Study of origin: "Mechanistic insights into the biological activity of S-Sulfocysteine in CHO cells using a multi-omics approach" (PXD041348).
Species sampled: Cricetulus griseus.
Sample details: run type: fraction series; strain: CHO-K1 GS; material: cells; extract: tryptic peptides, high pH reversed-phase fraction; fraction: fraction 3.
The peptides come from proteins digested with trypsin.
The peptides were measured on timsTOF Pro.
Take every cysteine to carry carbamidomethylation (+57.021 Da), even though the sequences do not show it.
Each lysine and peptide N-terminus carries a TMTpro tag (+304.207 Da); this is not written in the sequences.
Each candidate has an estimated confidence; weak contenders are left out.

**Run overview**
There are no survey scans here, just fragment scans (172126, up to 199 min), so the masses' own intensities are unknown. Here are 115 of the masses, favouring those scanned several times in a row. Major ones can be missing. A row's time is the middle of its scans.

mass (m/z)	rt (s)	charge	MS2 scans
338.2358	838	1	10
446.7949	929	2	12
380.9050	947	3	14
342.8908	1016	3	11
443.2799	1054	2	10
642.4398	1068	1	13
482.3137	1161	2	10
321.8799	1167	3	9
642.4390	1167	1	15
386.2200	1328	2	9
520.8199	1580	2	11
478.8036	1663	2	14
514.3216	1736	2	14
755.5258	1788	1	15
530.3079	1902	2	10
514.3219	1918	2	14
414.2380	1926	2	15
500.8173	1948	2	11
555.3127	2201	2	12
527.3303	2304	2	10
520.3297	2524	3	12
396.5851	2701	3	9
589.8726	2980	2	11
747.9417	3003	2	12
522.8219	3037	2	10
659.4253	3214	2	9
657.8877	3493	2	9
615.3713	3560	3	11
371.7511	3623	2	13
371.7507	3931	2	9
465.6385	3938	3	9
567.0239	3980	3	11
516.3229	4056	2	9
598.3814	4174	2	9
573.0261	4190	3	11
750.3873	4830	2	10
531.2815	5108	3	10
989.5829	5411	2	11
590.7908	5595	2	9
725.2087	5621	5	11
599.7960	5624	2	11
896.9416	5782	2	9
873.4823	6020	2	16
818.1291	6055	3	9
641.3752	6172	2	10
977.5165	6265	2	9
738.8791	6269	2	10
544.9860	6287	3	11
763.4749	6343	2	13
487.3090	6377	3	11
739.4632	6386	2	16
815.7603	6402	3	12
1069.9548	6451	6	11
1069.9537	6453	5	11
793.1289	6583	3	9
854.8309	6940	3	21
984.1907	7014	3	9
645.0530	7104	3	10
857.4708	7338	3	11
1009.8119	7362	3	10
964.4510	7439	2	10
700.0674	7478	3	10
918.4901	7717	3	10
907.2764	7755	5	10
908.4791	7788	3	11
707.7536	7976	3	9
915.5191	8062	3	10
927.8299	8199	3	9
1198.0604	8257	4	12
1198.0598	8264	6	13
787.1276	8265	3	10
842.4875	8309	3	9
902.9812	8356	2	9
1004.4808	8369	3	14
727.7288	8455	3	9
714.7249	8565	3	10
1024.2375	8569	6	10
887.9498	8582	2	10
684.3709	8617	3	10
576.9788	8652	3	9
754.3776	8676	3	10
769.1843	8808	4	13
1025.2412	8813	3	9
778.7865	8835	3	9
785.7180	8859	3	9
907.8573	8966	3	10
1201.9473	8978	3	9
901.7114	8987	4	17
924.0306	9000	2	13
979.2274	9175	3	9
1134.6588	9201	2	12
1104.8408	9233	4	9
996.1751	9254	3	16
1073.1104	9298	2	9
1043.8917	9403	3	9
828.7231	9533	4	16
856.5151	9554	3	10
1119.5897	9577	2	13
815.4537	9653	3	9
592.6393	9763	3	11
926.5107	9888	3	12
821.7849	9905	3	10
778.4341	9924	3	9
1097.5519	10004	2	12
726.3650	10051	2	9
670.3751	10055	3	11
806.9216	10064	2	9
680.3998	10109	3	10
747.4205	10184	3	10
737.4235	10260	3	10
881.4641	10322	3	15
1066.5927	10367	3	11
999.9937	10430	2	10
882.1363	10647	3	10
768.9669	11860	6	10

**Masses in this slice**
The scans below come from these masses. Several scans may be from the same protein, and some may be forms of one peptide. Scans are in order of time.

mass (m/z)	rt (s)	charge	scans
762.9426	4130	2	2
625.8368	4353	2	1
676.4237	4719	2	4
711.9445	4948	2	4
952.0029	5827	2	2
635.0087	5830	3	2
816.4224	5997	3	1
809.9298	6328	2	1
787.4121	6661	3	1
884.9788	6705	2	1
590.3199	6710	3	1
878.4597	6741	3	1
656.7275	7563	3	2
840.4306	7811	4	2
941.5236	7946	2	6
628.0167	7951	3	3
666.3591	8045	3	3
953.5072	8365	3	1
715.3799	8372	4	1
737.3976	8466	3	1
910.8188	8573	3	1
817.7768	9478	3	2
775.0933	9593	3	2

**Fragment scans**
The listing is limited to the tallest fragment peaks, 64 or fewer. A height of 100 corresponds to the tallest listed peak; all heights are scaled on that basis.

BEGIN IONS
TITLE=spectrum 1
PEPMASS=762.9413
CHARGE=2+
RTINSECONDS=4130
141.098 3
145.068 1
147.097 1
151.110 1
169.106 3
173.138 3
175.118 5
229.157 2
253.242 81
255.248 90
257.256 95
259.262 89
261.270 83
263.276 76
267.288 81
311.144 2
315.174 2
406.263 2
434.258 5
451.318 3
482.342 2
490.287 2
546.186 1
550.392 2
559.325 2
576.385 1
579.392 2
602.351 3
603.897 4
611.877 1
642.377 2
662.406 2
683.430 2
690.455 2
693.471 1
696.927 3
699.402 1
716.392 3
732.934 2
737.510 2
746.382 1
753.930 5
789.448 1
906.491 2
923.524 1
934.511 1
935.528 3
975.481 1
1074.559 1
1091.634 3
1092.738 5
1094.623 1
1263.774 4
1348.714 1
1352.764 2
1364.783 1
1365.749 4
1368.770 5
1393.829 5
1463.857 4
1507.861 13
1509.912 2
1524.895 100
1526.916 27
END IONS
Assignment: EPANQMVK
Match probability: 45%
Source protein: Tubulin alpha-1A chain (TUBA1A, P68362) (or a close relative), if the peptide is right
Peak annotations: 451.318 is y1, 550.392 is y2, 923.524 is y5, 1091.634 is y7, 434.258 is b1, 602.351 is b3, 716.392 is b4, 975.481 is b6, 1074.559 is b7, 906.491 is y5-NH3, 406.263 is a1, 753.930 is prec-H2O++

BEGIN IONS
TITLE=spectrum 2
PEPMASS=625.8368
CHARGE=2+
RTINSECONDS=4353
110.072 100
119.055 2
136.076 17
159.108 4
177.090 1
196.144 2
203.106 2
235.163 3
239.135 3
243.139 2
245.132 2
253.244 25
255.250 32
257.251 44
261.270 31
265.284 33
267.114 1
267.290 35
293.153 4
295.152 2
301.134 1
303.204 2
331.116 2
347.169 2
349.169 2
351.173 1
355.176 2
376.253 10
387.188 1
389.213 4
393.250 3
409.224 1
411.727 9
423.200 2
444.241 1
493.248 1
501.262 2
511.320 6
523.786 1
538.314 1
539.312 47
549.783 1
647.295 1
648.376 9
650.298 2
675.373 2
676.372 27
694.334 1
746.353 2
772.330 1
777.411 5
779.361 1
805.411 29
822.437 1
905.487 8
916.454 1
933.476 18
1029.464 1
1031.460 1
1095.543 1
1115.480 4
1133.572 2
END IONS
Assignment: AYHEQLSV
Match probability: 98%
Source protein: Tubulin alpha-1A chain (TUBA1A, P68362) (or a close relative)
Peak annotations: 376.253 is b1, 539.312 is b2, 676.372 is b3, 805.411 is b4, 933.476 is b5, 523.786 is b6++, 1133.572 is b7, 916.454 is b5-NH3, 511.320 is a2, 648.376 is a3, 110.072 is Imm-H, 136.076 is Imm-Y

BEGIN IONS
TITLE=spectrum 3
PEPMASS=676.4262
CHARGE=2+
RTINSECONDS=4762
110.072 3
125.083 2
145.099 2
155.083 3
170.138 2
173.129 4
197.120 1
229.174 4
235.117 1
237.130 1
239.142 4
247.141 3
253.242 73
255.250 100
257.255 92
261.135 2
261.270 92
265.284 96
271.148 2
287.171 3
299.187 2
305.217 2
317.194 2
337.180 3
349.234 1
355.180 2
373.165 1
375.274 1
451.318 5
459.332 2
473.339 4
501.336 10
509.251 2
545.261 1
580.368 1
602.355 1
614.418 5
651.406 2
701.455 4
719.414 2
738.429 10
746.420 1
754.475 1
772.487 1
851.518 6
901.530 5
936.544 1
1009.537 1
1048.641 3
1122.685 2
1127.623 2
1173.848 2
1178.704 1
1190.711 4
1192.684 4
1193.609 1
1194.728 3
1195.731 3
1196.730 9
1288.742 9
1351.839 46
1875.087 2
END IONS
Assignment: PVISAEK
Match probability: 75%
Source protein: Tubulin alpha-1A chain (TUBA1A, P68362) (or a close relative), if the peptide is right
Peak annotations: 451.318 is y1, 580.368 is y2, 651.406 is y3, 738.429 is y4, 851.518 is y5, 501.336 is b2, 614.418 is b3, 701.455 is b4, 772.487 is b5, 901.530 is b6, 754.475 is b5-H2O, 473.339 is a2, 1351.839 is prec, 305.217 is tag ion

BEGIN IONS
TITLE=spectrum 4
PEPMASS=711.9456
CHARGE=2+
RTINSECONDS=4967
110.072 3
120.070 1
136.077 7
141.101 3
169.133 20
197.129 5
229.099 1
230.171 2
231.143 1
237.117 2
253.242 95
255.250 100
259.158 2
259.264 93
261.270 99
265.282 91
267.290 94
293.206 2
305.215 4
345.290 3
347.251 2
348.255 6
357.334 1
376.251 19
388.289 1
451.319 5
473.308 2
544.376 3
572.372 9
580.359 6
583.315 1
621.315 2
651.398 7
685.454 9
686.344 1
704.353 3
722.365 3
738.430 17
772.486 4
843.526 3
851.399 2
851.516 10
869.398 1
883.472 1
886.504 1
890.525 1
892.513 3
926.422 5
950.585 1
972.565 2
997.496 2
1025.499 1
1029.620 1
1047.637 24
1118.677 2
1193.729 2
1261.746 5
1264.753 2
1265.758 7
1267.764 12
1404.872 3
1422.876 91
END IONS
Assignment: APVISAEK
Match probability: 90%
Source protein: Tubulin alpha-1A chain (TUBA1A, P68362) (or a close relative)
Peak annotations: 451.319 is y1, 580.359 is y2, 651.398 is y3, 738.430 is y4, 851.516 is y5, 950.585 is y6, 1047.637 is y7, 376.251 is b1, 473.308 is b2, 572.372 is b3, 685.454 is b4, 772.486 is b5, 843.526 is b6, 972.565 is b7, 1029.620 is y7-H2O, 348.255 is a1, 544.376 is a3, 1422.876 is prec, 305.215 is tag ion

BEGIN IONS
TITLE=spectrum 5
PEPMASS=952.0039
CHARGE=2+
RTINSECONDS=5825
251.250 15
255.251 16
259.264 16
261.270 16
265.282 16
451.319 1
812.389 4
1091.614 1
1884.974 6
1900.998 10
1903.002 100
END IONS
Assignment: ACFEPANQMVK
Match probability: 60%
Source protein: Tubulin alpha-1A chain (TUBA1A, P68362) (or a close relative), if the peptide is right
Peak annotations: 451.319 is y1, 1091.614 is y7, 812.389 is b4, 1903.002 is prec

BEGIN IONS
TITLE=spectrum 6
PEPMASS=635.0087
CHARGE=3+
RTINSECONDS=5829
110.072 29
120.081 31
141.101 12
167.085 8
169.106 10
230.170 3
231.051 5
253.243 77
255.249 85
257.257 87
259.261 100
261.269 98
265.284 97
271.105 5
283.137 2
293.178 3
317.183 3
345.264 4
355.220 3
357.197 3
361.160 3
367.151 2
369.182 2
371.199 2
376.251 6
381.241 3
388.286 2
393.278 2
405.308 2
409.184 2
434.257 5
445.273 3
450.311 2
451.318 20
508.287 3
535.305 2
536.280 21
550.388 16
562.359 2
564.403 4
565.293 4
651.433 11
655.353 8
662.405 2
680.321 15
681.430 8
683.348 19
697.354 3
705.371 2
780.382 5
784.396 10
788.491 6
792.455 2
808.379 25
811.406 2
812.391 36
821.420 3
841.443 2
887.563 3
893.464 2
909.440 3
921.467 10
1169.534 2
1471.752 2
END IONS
Assignment: ACFEPANQMVK
Match probability: 99%
Source protein: Tubulin alpha-1A chain (TUBA1A, P68362) (or a close relative)
Peak annotations: 451.318 is y1, 550.388 is y2, 681.430 is y3, 376.251 is b1, 536.280 is b2, 683.348 is b3, 812.391 is b4, 909.440 is b5, 792.455 is y4-NH3, 508.287 is a2, 655.353 is a3, 784.396 is a4, 120.081 is Imm-F

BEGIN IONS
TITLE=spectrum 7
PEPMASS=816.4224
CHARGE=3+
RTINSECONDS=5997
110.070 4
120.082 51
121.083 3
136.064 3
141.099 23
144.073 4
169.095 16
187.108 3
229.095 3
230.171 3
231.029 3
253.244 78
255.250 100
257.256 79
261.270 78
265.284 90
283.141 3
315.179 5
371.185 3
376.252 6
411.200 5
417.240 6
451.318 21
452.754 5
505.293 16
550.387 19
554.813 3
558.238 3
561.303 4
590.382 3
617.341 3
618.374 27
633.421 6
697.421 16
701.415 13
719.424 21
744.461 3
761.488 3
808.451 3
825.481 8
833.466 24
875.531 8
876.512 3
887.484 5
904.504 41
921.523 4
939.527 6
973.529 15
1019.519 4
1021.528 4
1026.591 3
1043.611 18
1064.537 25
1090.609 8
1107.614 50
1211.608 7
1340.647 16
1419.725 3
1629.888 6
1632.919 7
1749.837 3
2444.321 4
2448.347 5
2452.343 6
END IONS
Relative to scan 6, the neutral mass is about 544.24 Da heavier. Shared peaks include that scan's b1, y1 and y2.
Assignment: AEITNACFEPANQM(+15.99)VK
Match probability: 99%
Source protein: Tubulin alpha-1A chain (TUBA1A, P68362) (or a close relative)
Peak annotations: 451.318 is y1, 550.387 is y2, 697.421 is y3, 825.481 is y4, 939.527 is y5, 1107.614 is y7, 376.252 is b1, 505.293 is b2, 618.374 is b3, 719.424 is b4, 833.466 is b5, 904.504 is b6, 1064.537 is b7, 1211.608 is b8, 1340.647 is b9, 633.421 is y3-CH4SO, 761.488 is y4-CH4SO, 808.451 is y4-NH3, 875.531 is y5-CH4SO, 1043.611 is y7-CH4SO, 701.415 is b4-H2O, 887.484 is b6-NH3, 590.382 is a3, 876.512 is a6, 283.141 is int PAN, 411.200 is int PANQ, 120.082 is Imm-F

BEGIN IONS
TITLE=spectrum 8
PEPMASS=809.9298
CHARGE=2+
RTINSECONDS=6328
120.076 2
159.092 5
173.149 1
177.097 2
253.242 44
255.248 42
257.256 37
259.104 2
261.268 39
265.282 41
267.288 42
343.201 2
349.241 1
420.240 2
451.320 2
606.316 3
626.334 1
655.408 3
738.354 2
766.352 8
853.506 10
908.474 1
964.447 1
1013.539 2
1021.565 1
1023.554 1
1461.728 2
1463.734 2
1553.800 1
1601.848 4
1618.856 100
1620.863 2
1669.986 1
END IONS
Assignment: DWCPTGFK
Match probability: 55%
Source protein: Tubulin alpha-1A chain (TUBA1A, P68362) (or a close relative), if the peptide is right
Peak annotations: 451.320 is y1, 655.408 is y3, 853.506 is y5, 1013.539 is y6, 420.240 is b1, 606.316 is b2, 766.352 is b3, 964.447 is b5, 738.354 is a3, 1618.856 is prec, 159.092 is Imm-W

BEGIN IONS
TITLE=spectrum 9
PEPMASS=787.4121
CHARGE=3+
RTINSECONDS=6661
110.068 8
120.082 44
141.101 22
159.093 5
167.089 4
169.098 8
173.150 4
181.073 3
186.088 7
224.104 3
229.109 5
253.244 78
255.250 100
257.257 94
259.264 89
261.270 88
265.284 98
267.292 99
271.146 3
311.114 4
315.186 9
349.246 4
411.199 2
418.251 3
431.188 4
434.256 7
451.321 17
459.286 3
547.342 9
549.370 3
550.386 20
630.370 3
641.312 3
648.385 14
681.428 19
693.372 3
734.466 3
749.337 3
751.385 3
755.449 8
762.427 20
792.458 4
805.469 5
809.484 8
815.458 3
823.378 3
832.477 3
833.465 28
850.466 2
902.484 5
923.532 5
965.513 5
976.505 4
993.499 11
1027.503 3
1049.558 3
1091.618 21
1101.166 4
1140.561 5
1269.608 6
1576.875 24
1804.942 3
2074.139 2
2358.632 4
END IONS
Compared with scan 6, this peptide measures about 457.21 Da heavier. Shared peaks include scan 6's y1, y2 and y3. Moved by the same mass: scan 6's b1 to 833.465 (b5 here), b2 to 993.499 (b6 here), b3 to 1140.561 (b7 here), b4 to 1269.608 (b8 here).
Assignment: EITNACFEPANQMVK
Match probability: 99%
Source protein: Tubulin alpha-1A chain (TUBA1A, P68362) (or a close relative)
Peak annotations: 451.321 is y1, 550.386 is y2, 681.428 is y3, 809.484 is y4, 923.532 is y5, 1091.618 is y7, 434.256 is b1, 547.342 is b2, 648.385 is b3, 762.427 is b4, 833.465 is b5, 993.499 is b6, 1140.561 is b7, 1269.608 is b8, 792.458 is y4-NH3, 630.370 is b3-H2O, 815.458 is b5-H2O, 805.469 is a5, 411.199 is int PANQ, 120.082 is Imm-F

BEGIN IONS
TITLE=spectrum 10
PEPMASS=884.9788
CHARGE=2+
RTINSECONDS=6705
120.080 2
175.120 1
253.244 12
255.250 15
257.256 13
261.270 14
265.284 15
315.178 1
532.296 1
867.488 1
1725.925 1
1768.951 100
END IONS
Assignment: TEFQTNLVPYPR
Match probability: 60%
Source protein: Tubulin alpha-1A chain (TUBA1A, P68362) (or a close relative), if the peptide is right
Peak annotations: 175.120 is y1, 532.296 is y4, 1768.951 is prec, 120.080 is Imm-F

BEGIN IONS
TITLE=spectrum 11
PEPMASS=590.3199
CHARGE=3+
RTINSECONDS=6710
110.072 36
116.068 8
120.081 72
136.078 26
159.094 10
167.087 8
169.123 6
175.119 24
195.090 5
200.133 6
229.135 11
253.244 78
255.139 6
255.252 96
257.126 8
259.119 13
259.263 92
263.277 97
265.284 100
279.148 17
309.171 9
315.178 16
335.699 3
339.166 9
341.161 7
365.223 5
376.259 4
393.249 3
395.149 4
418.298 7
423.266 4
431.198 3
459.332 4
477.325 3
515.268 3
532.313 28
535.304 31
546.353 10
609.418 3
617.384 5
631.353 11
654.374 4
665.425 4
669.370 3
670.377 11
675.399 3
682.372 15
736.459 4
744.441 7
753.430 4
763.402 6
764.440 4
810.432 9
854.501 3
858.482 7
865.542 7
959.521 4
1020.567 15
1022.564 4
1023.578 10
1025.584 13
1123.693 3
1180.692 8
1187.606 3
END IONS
Assignment: TEFQTNLVPYPR
Match probability: 80%
Source protein: Tubulin alpha-1A chain (TUBA1A, P68362) (or a close relative), if the peptide is right
Peak annotations: 175.119 is y1, 631.353 is y5, 744.441 is y6, 858.482 is y7, 959.521 is y8, 535.304 is b2, 682.372 is b3, 810.432 is b4, 654.374 is a3, 120.081 is Imm-F, 136.078 is Imm-Y

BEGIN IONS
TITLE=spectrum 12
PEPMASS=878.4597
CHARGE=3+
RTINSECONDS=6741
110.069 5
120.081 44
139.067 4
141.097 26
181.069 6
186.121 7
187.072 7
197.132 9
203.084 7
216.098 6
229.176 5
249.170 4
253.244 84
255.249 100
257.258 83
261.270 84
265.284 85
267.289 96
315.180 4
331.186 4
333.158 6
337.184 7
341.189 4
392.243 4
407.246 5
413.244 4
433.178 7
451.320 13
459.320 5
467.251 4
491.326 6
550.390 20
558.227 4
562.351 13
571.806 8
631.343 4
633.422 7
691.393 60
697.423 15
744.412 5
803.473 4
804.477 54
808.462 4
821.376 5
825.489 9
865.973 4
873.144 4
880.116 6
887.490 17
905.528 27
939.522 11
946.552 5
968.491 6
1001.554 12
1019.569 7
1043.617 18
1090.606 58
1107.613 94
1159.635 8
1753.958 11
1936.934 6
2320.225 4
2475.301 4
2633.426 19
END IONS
Compared with scan 7, this peptide measures about 186.11 Da heavier. Shared peaks include that scan's y1, y2, y3, y4, y5 and y7. Moved by the same mass: that scan's b1 to 562.351 (b3 here), b2 to 691.393 (b4 here), b3 to 804.477 (b5 here), b4 to 905.528 (b6 here), b5 to 1019.569 (b7 here).
Assignment: SVAEITNACFEPANQM(+15.99)VK
Match probability: 99%
Source protein: Tubulin alpha-1A chain (TUBA1A, P68362) (or a close relative)
Peak annotations: 451.320 is y1, 550.390 is y2, 697.423 is y3, 825.489 is y4, 413.244 is y4++, 939.522 is y5, 1107.613 is y7, 392.243 is b1, 562.351 is b3, 691.393 is b4, 804.477 is b5, 905.528 is b6, 1019.569 is b7, 1090.606 is b8, 1936.934 is b15, 633.422 is y3-CH4SO, 808.462 is y4-NH3, 1043.617 is y7-CH4SO, 1001.554 is b7-H2O, 120.081 is Imm-F

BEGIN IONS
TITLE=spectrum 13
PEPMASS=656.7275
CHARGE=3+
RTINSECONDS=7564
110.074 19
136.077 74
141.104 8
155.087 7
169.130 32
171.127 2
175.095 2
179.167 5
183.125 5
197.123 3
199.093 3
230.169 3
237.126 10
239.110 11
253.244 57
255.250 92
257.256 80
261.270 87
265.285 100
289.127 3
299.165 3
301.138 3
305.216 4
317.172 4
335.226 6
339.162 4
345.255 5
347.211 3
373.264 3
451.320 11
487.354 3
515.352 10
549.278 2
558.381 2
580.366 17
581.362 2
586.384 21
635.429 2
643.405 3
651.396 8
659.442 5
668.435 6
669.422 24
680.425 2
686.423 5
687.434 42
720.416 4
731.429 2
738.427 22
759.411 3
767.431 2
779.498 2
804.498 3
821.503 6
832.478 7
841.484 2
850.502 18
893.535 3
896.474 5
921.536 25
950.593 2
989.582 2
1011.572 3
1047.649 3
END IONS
Compared with scan 4, this peptide measures about 545.28 Da heavier. Recurring here: that scan's y1, y2, y3, y4, y6 and y7. Shifted by that mass: that scan's b1 to 921.536 (b6 here).
Assignment: PLATYAPVISAEK
Match probability: 99%
Source protein: Tubulin alpha-1A chain (TUBA1A, P68362) (or a close relative)
Peak annotations: 451.320 is y1, 580.366 is y2, 651.396 is y3, 738.427 is y4, 950.593 is y6, 1047.649 is y7, 515.352 is b2, 586.384 is b3, 687.434 is b4, 850.502 is b5, 921.536 is b6, 720.416 is y4-H2O, 669.422 is b4-H2O, 832.478 is b5-H2O, 487.354 is a2, 659.442 is a4, 136.077 is Imm-Y, 305.216 is tag ion

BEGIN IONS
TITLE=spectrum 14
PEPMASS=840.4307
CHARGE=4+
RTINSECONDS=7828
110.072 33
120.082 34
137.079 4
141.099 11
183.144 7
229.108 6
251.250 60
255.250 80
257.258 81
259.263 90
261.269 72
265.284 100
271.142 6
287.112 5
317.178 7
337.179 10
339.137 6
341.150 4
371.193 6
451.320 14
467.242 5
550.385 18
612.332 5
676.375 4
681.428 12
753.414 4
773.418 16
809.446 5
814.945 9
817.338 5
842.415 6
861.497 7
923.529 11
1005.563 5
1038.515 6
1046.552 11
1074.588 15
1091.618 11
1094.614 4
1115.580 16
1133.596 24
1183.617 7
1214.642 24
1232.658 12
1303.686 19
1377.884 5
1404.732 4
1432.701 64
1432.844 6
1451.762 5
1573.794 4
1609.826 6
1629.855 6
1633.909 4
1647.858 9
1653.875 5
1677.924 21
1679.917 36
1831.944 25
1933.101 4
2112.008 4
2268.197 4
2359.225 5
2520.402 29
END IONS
Relative to scan 9, the neutral mass is about 998.48 Da heavier. Recurring here: scan 9's y1, y2, y3, y5 and y7. Shifted by that mass: that scan's b5 to 1831.944 (b14 here).
Assignment: AYHEQLSVAEITNACFEPANQMVK
Match probability: 99%
Source protein: Tubulin alpha-1A chain (TUBA1A, P68362) (or a close relative)
Peak annotations: 451.320 is y1, 550.385 is y2, 681.428 is y3, 923.529 is y5, 1091.618 is y7, 676.375 is b3, 467.242 is b5++, 1046.552 is b6, 1133.596 is b7, 1232.658 is b8, 1303.686 is b9, 773.418 is b11++, 1831.944 is b14, 1074.588 is y7-NH3, 1115.580 is b7-H2O, 1214.642 is b8-H2O, 1629.855 is b12-NH3, 814.945 is b12-H2O++, 371.193 is int EQL, 110.072 is Imm-H, 120.082 is Imm-F

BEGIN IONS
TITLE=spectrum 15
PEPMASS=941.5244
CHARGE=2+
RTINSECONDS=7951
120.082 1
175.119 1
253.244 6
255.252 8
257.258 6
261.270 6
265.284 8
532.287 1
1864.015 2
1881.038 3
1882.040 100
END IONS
Assignment: LTEFQTNLVPYPR
Match probability: 60%
Source protein: Tubulin alpha-1A chain (TUBA1A, P68362) (or a close relative), if the peptide is right
Peak annotations: 175.119 is y1, 532.287 is y4, 1882.040 is prec, 120.082 is Imm-F

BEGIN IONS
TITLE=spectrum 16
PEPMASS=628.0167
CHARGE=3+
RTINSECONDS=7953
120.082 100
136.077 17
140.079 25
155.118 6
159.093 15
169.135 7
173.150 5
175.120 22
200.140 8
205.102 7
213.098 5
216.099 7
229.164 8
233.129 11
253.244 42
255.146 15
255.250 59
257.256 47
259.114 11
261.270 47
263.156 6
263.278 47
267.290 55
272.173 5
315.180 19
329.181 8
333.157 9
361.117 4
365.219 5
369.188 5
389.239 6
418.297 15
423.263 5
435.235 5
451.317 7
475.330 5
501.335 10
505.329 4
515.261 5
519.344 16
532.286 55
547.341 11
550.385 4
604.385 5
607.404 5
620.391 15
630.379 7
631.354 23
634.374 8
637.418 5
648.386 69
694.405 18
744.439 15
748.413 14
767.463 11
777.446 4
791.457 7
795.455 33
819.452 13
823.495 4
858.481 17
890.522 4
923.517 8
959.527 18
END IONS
Assignment: LTEFQTNLVPYPR
Match probability: 99%
Source protein: Tubulin alpha-1A chain (TUBA1A, P68362) (or a close relative)
Peak annotations: 175.120 is y1, 272.173 is y2, 435.235 is y3, 532.286 is y4, 631.354 is y5, 744.439 is y6, 858.481 is y7, 959.527 is y8, 418.297 is b1, 519.344 is b2, 648.386 is b3, 795.455 is b4, 923.517 is b5, 255.146 is y2-NH3, 515.261 is y4-NH3, 501.335 is b2-H2O, 630.379 is b3-H2O, 777.446 is b4-H2O, 620.391 is a3, 767.463 is a4, 216.099 is int TN, 329.181 is int TNL, 120.082 is Imm-F, 136.077 is Imm-Y

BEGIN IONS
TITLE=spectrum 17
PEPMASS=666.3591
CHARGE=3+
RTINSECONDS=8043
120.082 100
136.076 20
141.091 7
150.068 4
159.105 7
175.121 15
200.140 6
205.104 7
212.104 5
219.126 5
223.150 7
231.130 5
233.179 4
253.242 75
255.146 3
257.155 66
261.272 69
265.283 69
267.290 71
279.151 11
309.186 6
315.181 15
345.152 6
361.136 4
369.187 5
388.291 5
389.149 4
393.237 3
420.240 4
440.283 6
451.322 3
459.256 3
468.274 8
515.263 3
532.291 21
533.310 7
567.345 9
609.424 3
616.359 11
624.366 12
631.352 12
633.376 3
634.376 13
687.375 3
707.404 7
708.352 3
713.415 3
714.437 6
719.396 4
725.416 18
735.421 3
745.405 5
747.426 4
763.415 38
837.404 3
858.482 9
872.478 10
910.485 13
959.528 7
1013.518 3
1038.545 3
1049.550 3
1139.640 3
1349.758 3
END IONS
Against scan 16, the neutral mass is about 115.03 Da heavier. Recurring here: scan 16's y1, y4, y5, y7 and y8. Shifted by that mass: that scan's b2 to 634.376 (b3 here), b3 to 763.415 (b4 here), b4 to 910.485 (b5 here), b5 to 1038.545 (b6 here).
Assignment: DLTEFQTNLVPYPR
Match probability: 99%
Source protein: Tubulin alpha-1A chain (TUBA1A, P68362) (or a close relative)
Peak annotations: 175.121 is y1, 532.291 is y4, 631.352 is y5, 858.482 is y7, 959.528 is y8, 420.240 is b1, 634.376 is b3, 763.415 is b4, 910.485 is b5, 1038.545 is b6, 255.146 is y2-NH3, 515.263 is y4-NH3, 616.359 is b3-H2O, 745.405 is b4-H2O, 735.421 is a4, 120.082 is Imm-F, 136.076 is Imm-Y

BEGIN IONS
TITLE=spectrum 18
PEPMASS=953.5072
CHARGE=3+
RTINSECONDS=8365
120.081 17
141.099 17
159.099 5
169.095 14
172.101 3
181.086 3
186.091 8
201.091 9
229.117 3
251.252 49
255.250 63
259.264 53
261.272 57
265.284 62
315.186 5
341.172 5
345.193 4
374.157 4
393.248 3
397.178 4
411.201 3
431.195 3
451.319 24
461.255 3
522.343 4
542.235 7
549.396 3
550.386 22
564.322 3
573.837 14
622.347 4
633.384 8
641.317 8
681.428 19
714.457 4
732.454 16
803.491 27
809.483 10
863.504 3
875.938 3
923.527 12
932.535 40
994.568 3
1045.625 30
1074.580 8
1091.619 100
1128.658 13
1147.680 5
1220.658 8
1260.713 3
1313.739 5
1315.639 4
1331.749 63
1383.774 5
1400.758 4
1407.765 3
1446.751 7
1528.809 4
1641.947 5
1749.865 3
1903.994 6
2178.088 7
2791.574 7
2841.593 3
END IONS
Against scan 9, the neutral mass is about 498.29 Da heavier. The peaks in common include that scan's y1, y2, y3, y4, y5 and y7. Moved by the same mass: that scan's b1 to 932.535 (b6 here), b2 to 1045.625 (b7 here), b4 to 1260.713 (b9 here), b5 to 1331.749 (b10 here).
Assignment: QLSVAEITNACFEPANQMVK
Match probability: 99%
Source protein: Tubulin alpha-1A chain (TUBA1A, P68362) (or a close relative)
Peak annotations: 451.319 is y1, 550.386 is y2, 681.428 is y3, 809.483 is y4, 923.527 is y5, 994.568 is y6, 1091.619 is y7, 1220.658 is y8, 633.384 is b3, 732.454 is b4, 803.491 is b5, 932.535 is b6, 1045.625 is b7, 1260.713 is b9, 1331.749 is b10, 2178.088 is b17, 1074.580 is y7-NH3, 1128.658 is b8-H2O, 1313.739 is b10-H2O, 1749.865 is b13-H2O, 169.095 is int PA, 411.201 is int PANQ, 542.235 is int PANQM, 120.081 is Imm-F

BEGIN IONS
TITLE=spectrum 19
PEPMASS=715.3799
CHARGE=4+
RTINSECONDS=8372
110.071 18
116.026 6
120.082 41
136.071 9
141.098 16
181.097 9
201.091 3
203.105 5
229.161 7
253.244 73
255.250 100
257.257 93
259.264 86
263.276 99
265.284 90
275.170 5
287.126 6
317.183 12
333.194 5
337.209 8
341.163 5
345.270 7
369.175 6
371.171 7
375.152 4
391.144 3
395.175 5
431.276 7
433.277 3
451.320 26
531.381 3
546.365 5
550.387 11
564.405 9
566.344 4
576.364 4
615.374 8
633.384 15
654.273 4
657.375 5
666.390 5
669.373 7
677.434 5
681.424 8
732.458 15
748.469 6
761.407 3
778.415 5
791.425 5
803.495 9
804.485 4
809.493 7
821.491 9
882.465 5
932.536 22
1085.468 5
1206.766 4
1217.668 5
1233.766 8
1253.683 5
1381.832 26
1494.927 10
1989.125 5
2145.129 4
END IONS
The same neutral mass as scan 18, in a different charge state and at about the same time. The peaks in common include scan 18's b3, b4, b5, b6, y1, y2, y3 and y4.
Assignment: QLSVAEITNACFEPANQMVK
Match probability: 99%
Source protein: Tubulin alpha-1A chain (TUBA1A, P68362) (or a close relative)
Peak annotations: 451.320 is y1, 550.387 is y2, 681.424 is y3, 809.493 is y4, 433.277 is b1, 546.365 is b2, 633.384 is b3, 732.458 is b4, 803.495 is b5, 932.536 is b6, 615.374 is b3-H2O, 120.082 is Imm-F

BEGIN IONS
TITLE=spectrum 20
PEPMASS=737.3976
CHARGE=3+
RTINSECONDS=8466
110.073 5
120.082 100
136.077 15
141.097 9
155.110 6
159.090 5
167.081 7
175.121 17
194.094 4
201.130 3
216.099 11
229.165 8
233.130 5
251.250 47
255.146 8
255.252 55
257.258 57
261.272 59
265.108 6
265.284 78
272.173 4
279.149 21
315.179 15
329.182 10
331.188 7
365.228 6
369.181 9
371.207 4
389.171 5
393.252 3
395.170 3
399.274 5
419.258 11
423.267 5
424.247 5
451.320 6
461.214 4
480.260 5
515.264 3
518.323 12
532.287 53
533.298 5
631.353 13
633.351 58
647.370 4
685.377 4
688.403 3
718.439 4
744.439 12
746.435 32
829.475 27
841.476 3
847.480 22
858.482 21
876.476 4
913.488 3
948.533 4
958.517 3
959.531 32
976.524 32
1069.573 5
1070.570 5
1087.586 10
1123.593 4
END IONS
Against scan 17, this peptide measures about 213.12 Da heavier. The peaks in common include scan 17's y1, y4, y5, y7 and y8. Shifted by that mass: that scan's b1 to 633.351 (b3 here), b3 to 847.480 (b5 here), b4 to 976.524 (b6 here), b5 to 1123.593 (b7 here).
Assignment: NVDLTEFQTNLVPYPR
Match probability: 99%
Source protein: Tubulin alpha-1A chain (TUBA1A, P68362) (or a close relative)
Peak annotations: 175.121 is y1, 272.173 is y2, 532.287 is y4, 631.353 is y5, 744.439 is y6, 858.482 is y7, 959.531 is y8, 1087.586 is y9, 419.258 is b1, 518.323 is b2, 633.351 is b3, 746.435 is b4, 847.480 is b5, 976.524 is b6, 1123.593 is b7, 255.146 is y2-NH3, 515.264 is y4-NH3, 1069.573 is y9-H2O, 1070.570 is y9-NH3, 829.475 is b5-H2O, 958.517 is b6-H2O, 718.439 is a4, 948.533 is a6, 216.099 is int TN, 329.182 is int TNL, 120.082 is Imm-F, 136.077 is Imm-Y

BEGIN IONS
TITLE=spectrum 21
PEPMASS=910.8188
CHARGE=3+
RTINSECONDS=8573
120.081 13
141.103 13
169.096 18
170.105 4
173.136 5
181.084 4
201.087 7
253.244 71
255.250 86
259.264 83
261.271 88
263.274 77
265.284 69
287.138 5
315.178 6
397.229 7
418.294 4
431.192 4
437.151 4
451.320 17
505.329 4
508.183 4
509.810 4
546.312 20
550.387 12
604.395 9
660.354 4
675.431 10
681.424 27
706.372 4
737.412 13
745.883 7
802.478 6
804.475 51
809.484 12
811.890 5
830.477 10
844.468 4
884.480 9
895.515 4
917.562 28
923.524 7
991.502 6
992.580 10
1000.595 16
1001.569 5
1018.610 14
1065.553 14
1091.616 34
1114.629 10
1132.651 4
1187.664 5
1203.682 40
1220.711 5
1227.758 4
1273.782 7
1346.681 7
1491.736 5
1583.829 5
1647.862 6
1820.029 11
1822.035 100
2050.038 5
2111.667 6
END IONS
Against scan 19, the neutral mass is about 128.06 Da lighter. Recurring here: scan 19's y1, y2, y3 and y4. Moved by the same mass: scan 19's b3 to 505.329 (b2 here), b4 to 604.395 (b3 here), b5 to 675.431 (b4 here), b6 to 804.475 (b5 here).
Assignment: LSVAEITNACFEPANQMVK
Match probability: 99%
Source protein: Tubulin alpha-1A chain (TUBA1A, P68362) (or a close relative)
Peak annotations: 451.320 is y1, 550.387 is y2, 681.424 is y3, 809.484 is y4, 923.524 is y5, 1091.616 is y7, 546.312 is y7++, 418.294 is b1, 505.329 is b2, 604.395 is b3, 675.431 is b4, 804.475 is b5, 917.562 is b6, 1018.610 is b7, 1132.651 is b8, 1203.682 is b9, 2050.038 is b16, 1000.595 is b7-H2O, 1114.629 is b8-H2O, 1346.681 is b10-NH3, 508.183 is int ACFE, 120.081 is Imm-F

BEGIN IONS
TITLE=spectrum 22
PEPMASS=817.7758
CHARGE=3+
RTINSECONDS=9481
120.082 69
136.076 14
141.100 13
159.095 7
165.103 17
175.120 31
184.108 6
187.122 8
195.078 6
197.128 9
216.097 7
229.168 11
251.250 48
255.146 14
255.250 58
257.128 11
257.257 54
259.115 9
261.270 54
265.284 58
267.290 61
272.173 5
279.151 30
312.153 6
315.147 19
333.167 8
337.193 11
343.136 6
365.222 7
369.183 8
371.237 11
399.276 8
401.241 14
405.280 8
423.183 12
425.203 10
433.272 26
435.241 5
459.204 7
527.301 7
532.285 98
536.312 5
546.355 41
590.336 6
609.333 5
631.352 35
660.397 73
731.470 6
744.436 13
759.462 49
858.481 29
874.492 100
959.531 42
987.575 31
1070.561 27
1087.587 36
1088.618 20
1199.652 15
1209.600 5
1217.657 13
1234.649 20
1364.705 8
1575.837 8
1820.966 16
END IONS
Compared with scan 20, the neutral mass is about 241.13 Da heavier. Shared peaks include that scan's y1, y2, y4, y5, y6, y7, y8 and y9. Moved by the same mass: that scan's b1 to 660.397 (b4 here), b2 to 759.462 (b5 here), b3 to 874.492 (b6 here), b4 to 987.575 (b7 here), b5 to 1088.618 (b8 here).
Assignment: GALNVDLTEFQTNLVPYPR
Match probability: 99%
Source protein: Tubulin alpha-1A chain (TUBA1A, P68362) (or a close relative)
Peak annotations: 175.120 is y1, 272.173 is y2, 532.285 is y4, 631.352 is y5, 744.436 is y6, 858.481 is y7, 959.531 is y8, 1087.587 is y9, 1234.649 is y10, 433.272 is b2, 546.355 is b3, 660.397 is b4, 759.462 is b5, 874.492 is b6, 987.575 is b7, 1088.618 is b8, 1217.657 is b9, 1820.966 is b14, 255.146 is y2-NH3, 1070.561 is y9-NH3, 1199.652 is b9-H2O, 1575.837 is b12-H2O, 405.280 is a2, 731.470 is a5, 197.128 is int VP, 216.097 is int TN, 459.204 is int DLTE, 120.082 is Imm-F, 136.076 is Imm-Y

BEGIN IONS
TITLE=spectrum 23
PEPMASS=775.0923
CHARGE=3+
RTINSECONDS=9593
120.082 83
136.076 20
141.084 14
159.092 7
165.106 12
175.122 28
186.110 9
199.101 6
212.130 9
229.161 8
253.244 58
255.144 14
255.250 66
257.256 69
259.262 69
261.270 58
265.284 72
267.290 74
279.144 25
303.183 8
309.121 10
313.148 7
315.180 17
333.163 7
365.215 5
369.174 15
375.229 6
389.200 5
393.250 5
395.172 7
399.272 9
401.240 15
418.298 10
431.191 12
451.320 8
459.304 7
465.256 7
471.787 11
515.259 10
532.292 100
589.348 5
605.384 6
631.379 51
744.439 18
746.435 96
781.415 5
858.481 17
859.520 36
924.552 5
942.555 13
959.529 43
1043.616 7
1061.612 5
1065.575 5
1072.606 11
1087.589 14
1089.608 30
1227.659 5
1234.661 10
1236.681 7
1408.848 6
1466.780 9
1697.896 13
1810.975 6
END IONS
Against scan 20, the neutral mass is about 113.08 Da heavier. Shared peaks include scan 20's y4, y6, y7, y8 and y9. Shifted by that mass: that scan's b3 to 746.435 (b4 here), b4 to 859.520 (b5 here), b6 to 1089.608 (b7 here), b7 to 1236.681 (b8 here).
Assignment: LNVDLTEFQTNLVPYPR
Match probability: 99%
Source protein: Tubulin alpha-1A chain (TUBA1A, P68362) (or a close relative)
Peak annotations: 532.292 is y4, 744.439 is y6, 858.481 is y7, 959.529 is y8, 1087.589 is y9, 1234.661 is y10, 418.298 is b1, 746.435 is b4, 859.520 is b5, 1089.608 is b7, 1236.681 is b8, 255.144 is y2-NH3, 515.259 is y4-NH3, 942.555 is b6-H2O, 1061.612 is a7, 120.082 is Imm-F, 136.076 is Imm-Y

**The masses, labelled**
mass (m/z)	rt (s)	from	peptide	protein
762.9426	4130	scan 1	EPANQMVK (only a guess)	TUBA1A (or a close relative), if the peptide is right
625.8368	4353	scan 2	AYHEQLSV	TUBA1A (or a close relative)
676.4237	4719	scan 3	PVISAEK (uncertain)	TUBA1A (or a close relative), if the peptide is right
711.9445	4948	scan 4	APVISAEK	TUBA1A (or a close relative)
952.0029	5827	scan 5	ACFEPANQMVK (uncertain)	TUBA1A (or a close relative), if the peptide is right
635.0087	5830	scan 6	ACFEPANQMVK	TUBA1A (or a close relative)
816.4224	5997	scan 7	AEITNACFEPANQM(+15.99)VK	TUBA1A (or a close relative)
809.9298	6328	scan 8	DWCPTGFK (uncertain)	TUBA1A (or a close relative), if the peptide is right
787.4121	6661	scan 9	EITNACFEPANQMVK	TUBA1A (or a close relative)
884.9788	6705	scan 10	TEFQTNLVPYPR (uncertain)	TUBA1A (or a close relative), if the peptide is right
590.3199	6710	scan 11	TEFQTNLVPYPR (uncertain)	TUBA1A (or a close relative), if the peptide is right
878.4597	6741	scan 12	SVAEITNACFEPANQM(+15.99)VK	TUBA1A (or a close relative)
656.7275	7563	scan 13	PLATYAPVISAEK	TUBA1A (or a close relative)
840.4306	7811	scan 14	AYHEQLSVAEITNACFEPANQMVK	TUBA1A (or a close relative)
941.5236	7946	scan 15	LTEFQTNLVPYPR (uncertain)	TUBA1A (or a close relative), if the peptide is right
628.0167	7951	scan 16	LTEFQTNLVPYPR	TUBA1A (or a close relative)
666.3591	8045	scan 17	DLTEFQTNLVPYPR	TUBA1A (or a close relative)
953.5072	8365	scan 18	QLSVAEITNACFEPANQMVK	TUBA1A (or a close relative)
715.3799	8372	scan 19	QLSVAEITNACFEPANQMVK	TUBA1A (or a close relative)
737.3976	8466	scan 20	NVDLTEFQTNLVPYPR	TUBA1A (or a close relative)
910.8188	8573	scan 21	LSVAEITNACFEPANQMVK	TUBA1A (or a close relative)
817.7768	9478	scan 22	GALNVDLTEFQTNLVPYPR	TUBA1A (or a close relative)
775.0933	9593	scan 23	LNVDLTEFQTNLVPYPR	TUBA1A (or a close relative)

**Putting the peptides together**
- Scans 2, 4, 6, 7, 9, 12, 13, 14, 16, 17, 18, 19, 20, 21, 22 and 23: 15 peptides of Tubulin alpha-1A chain (TUBA1A, P68362). These scans cover residues 246-264 and 268-304 of its 451 residues. Each could also come from a close relative. Scans 1, 3, 5, 8, 10, 11 and 15 may belong here too.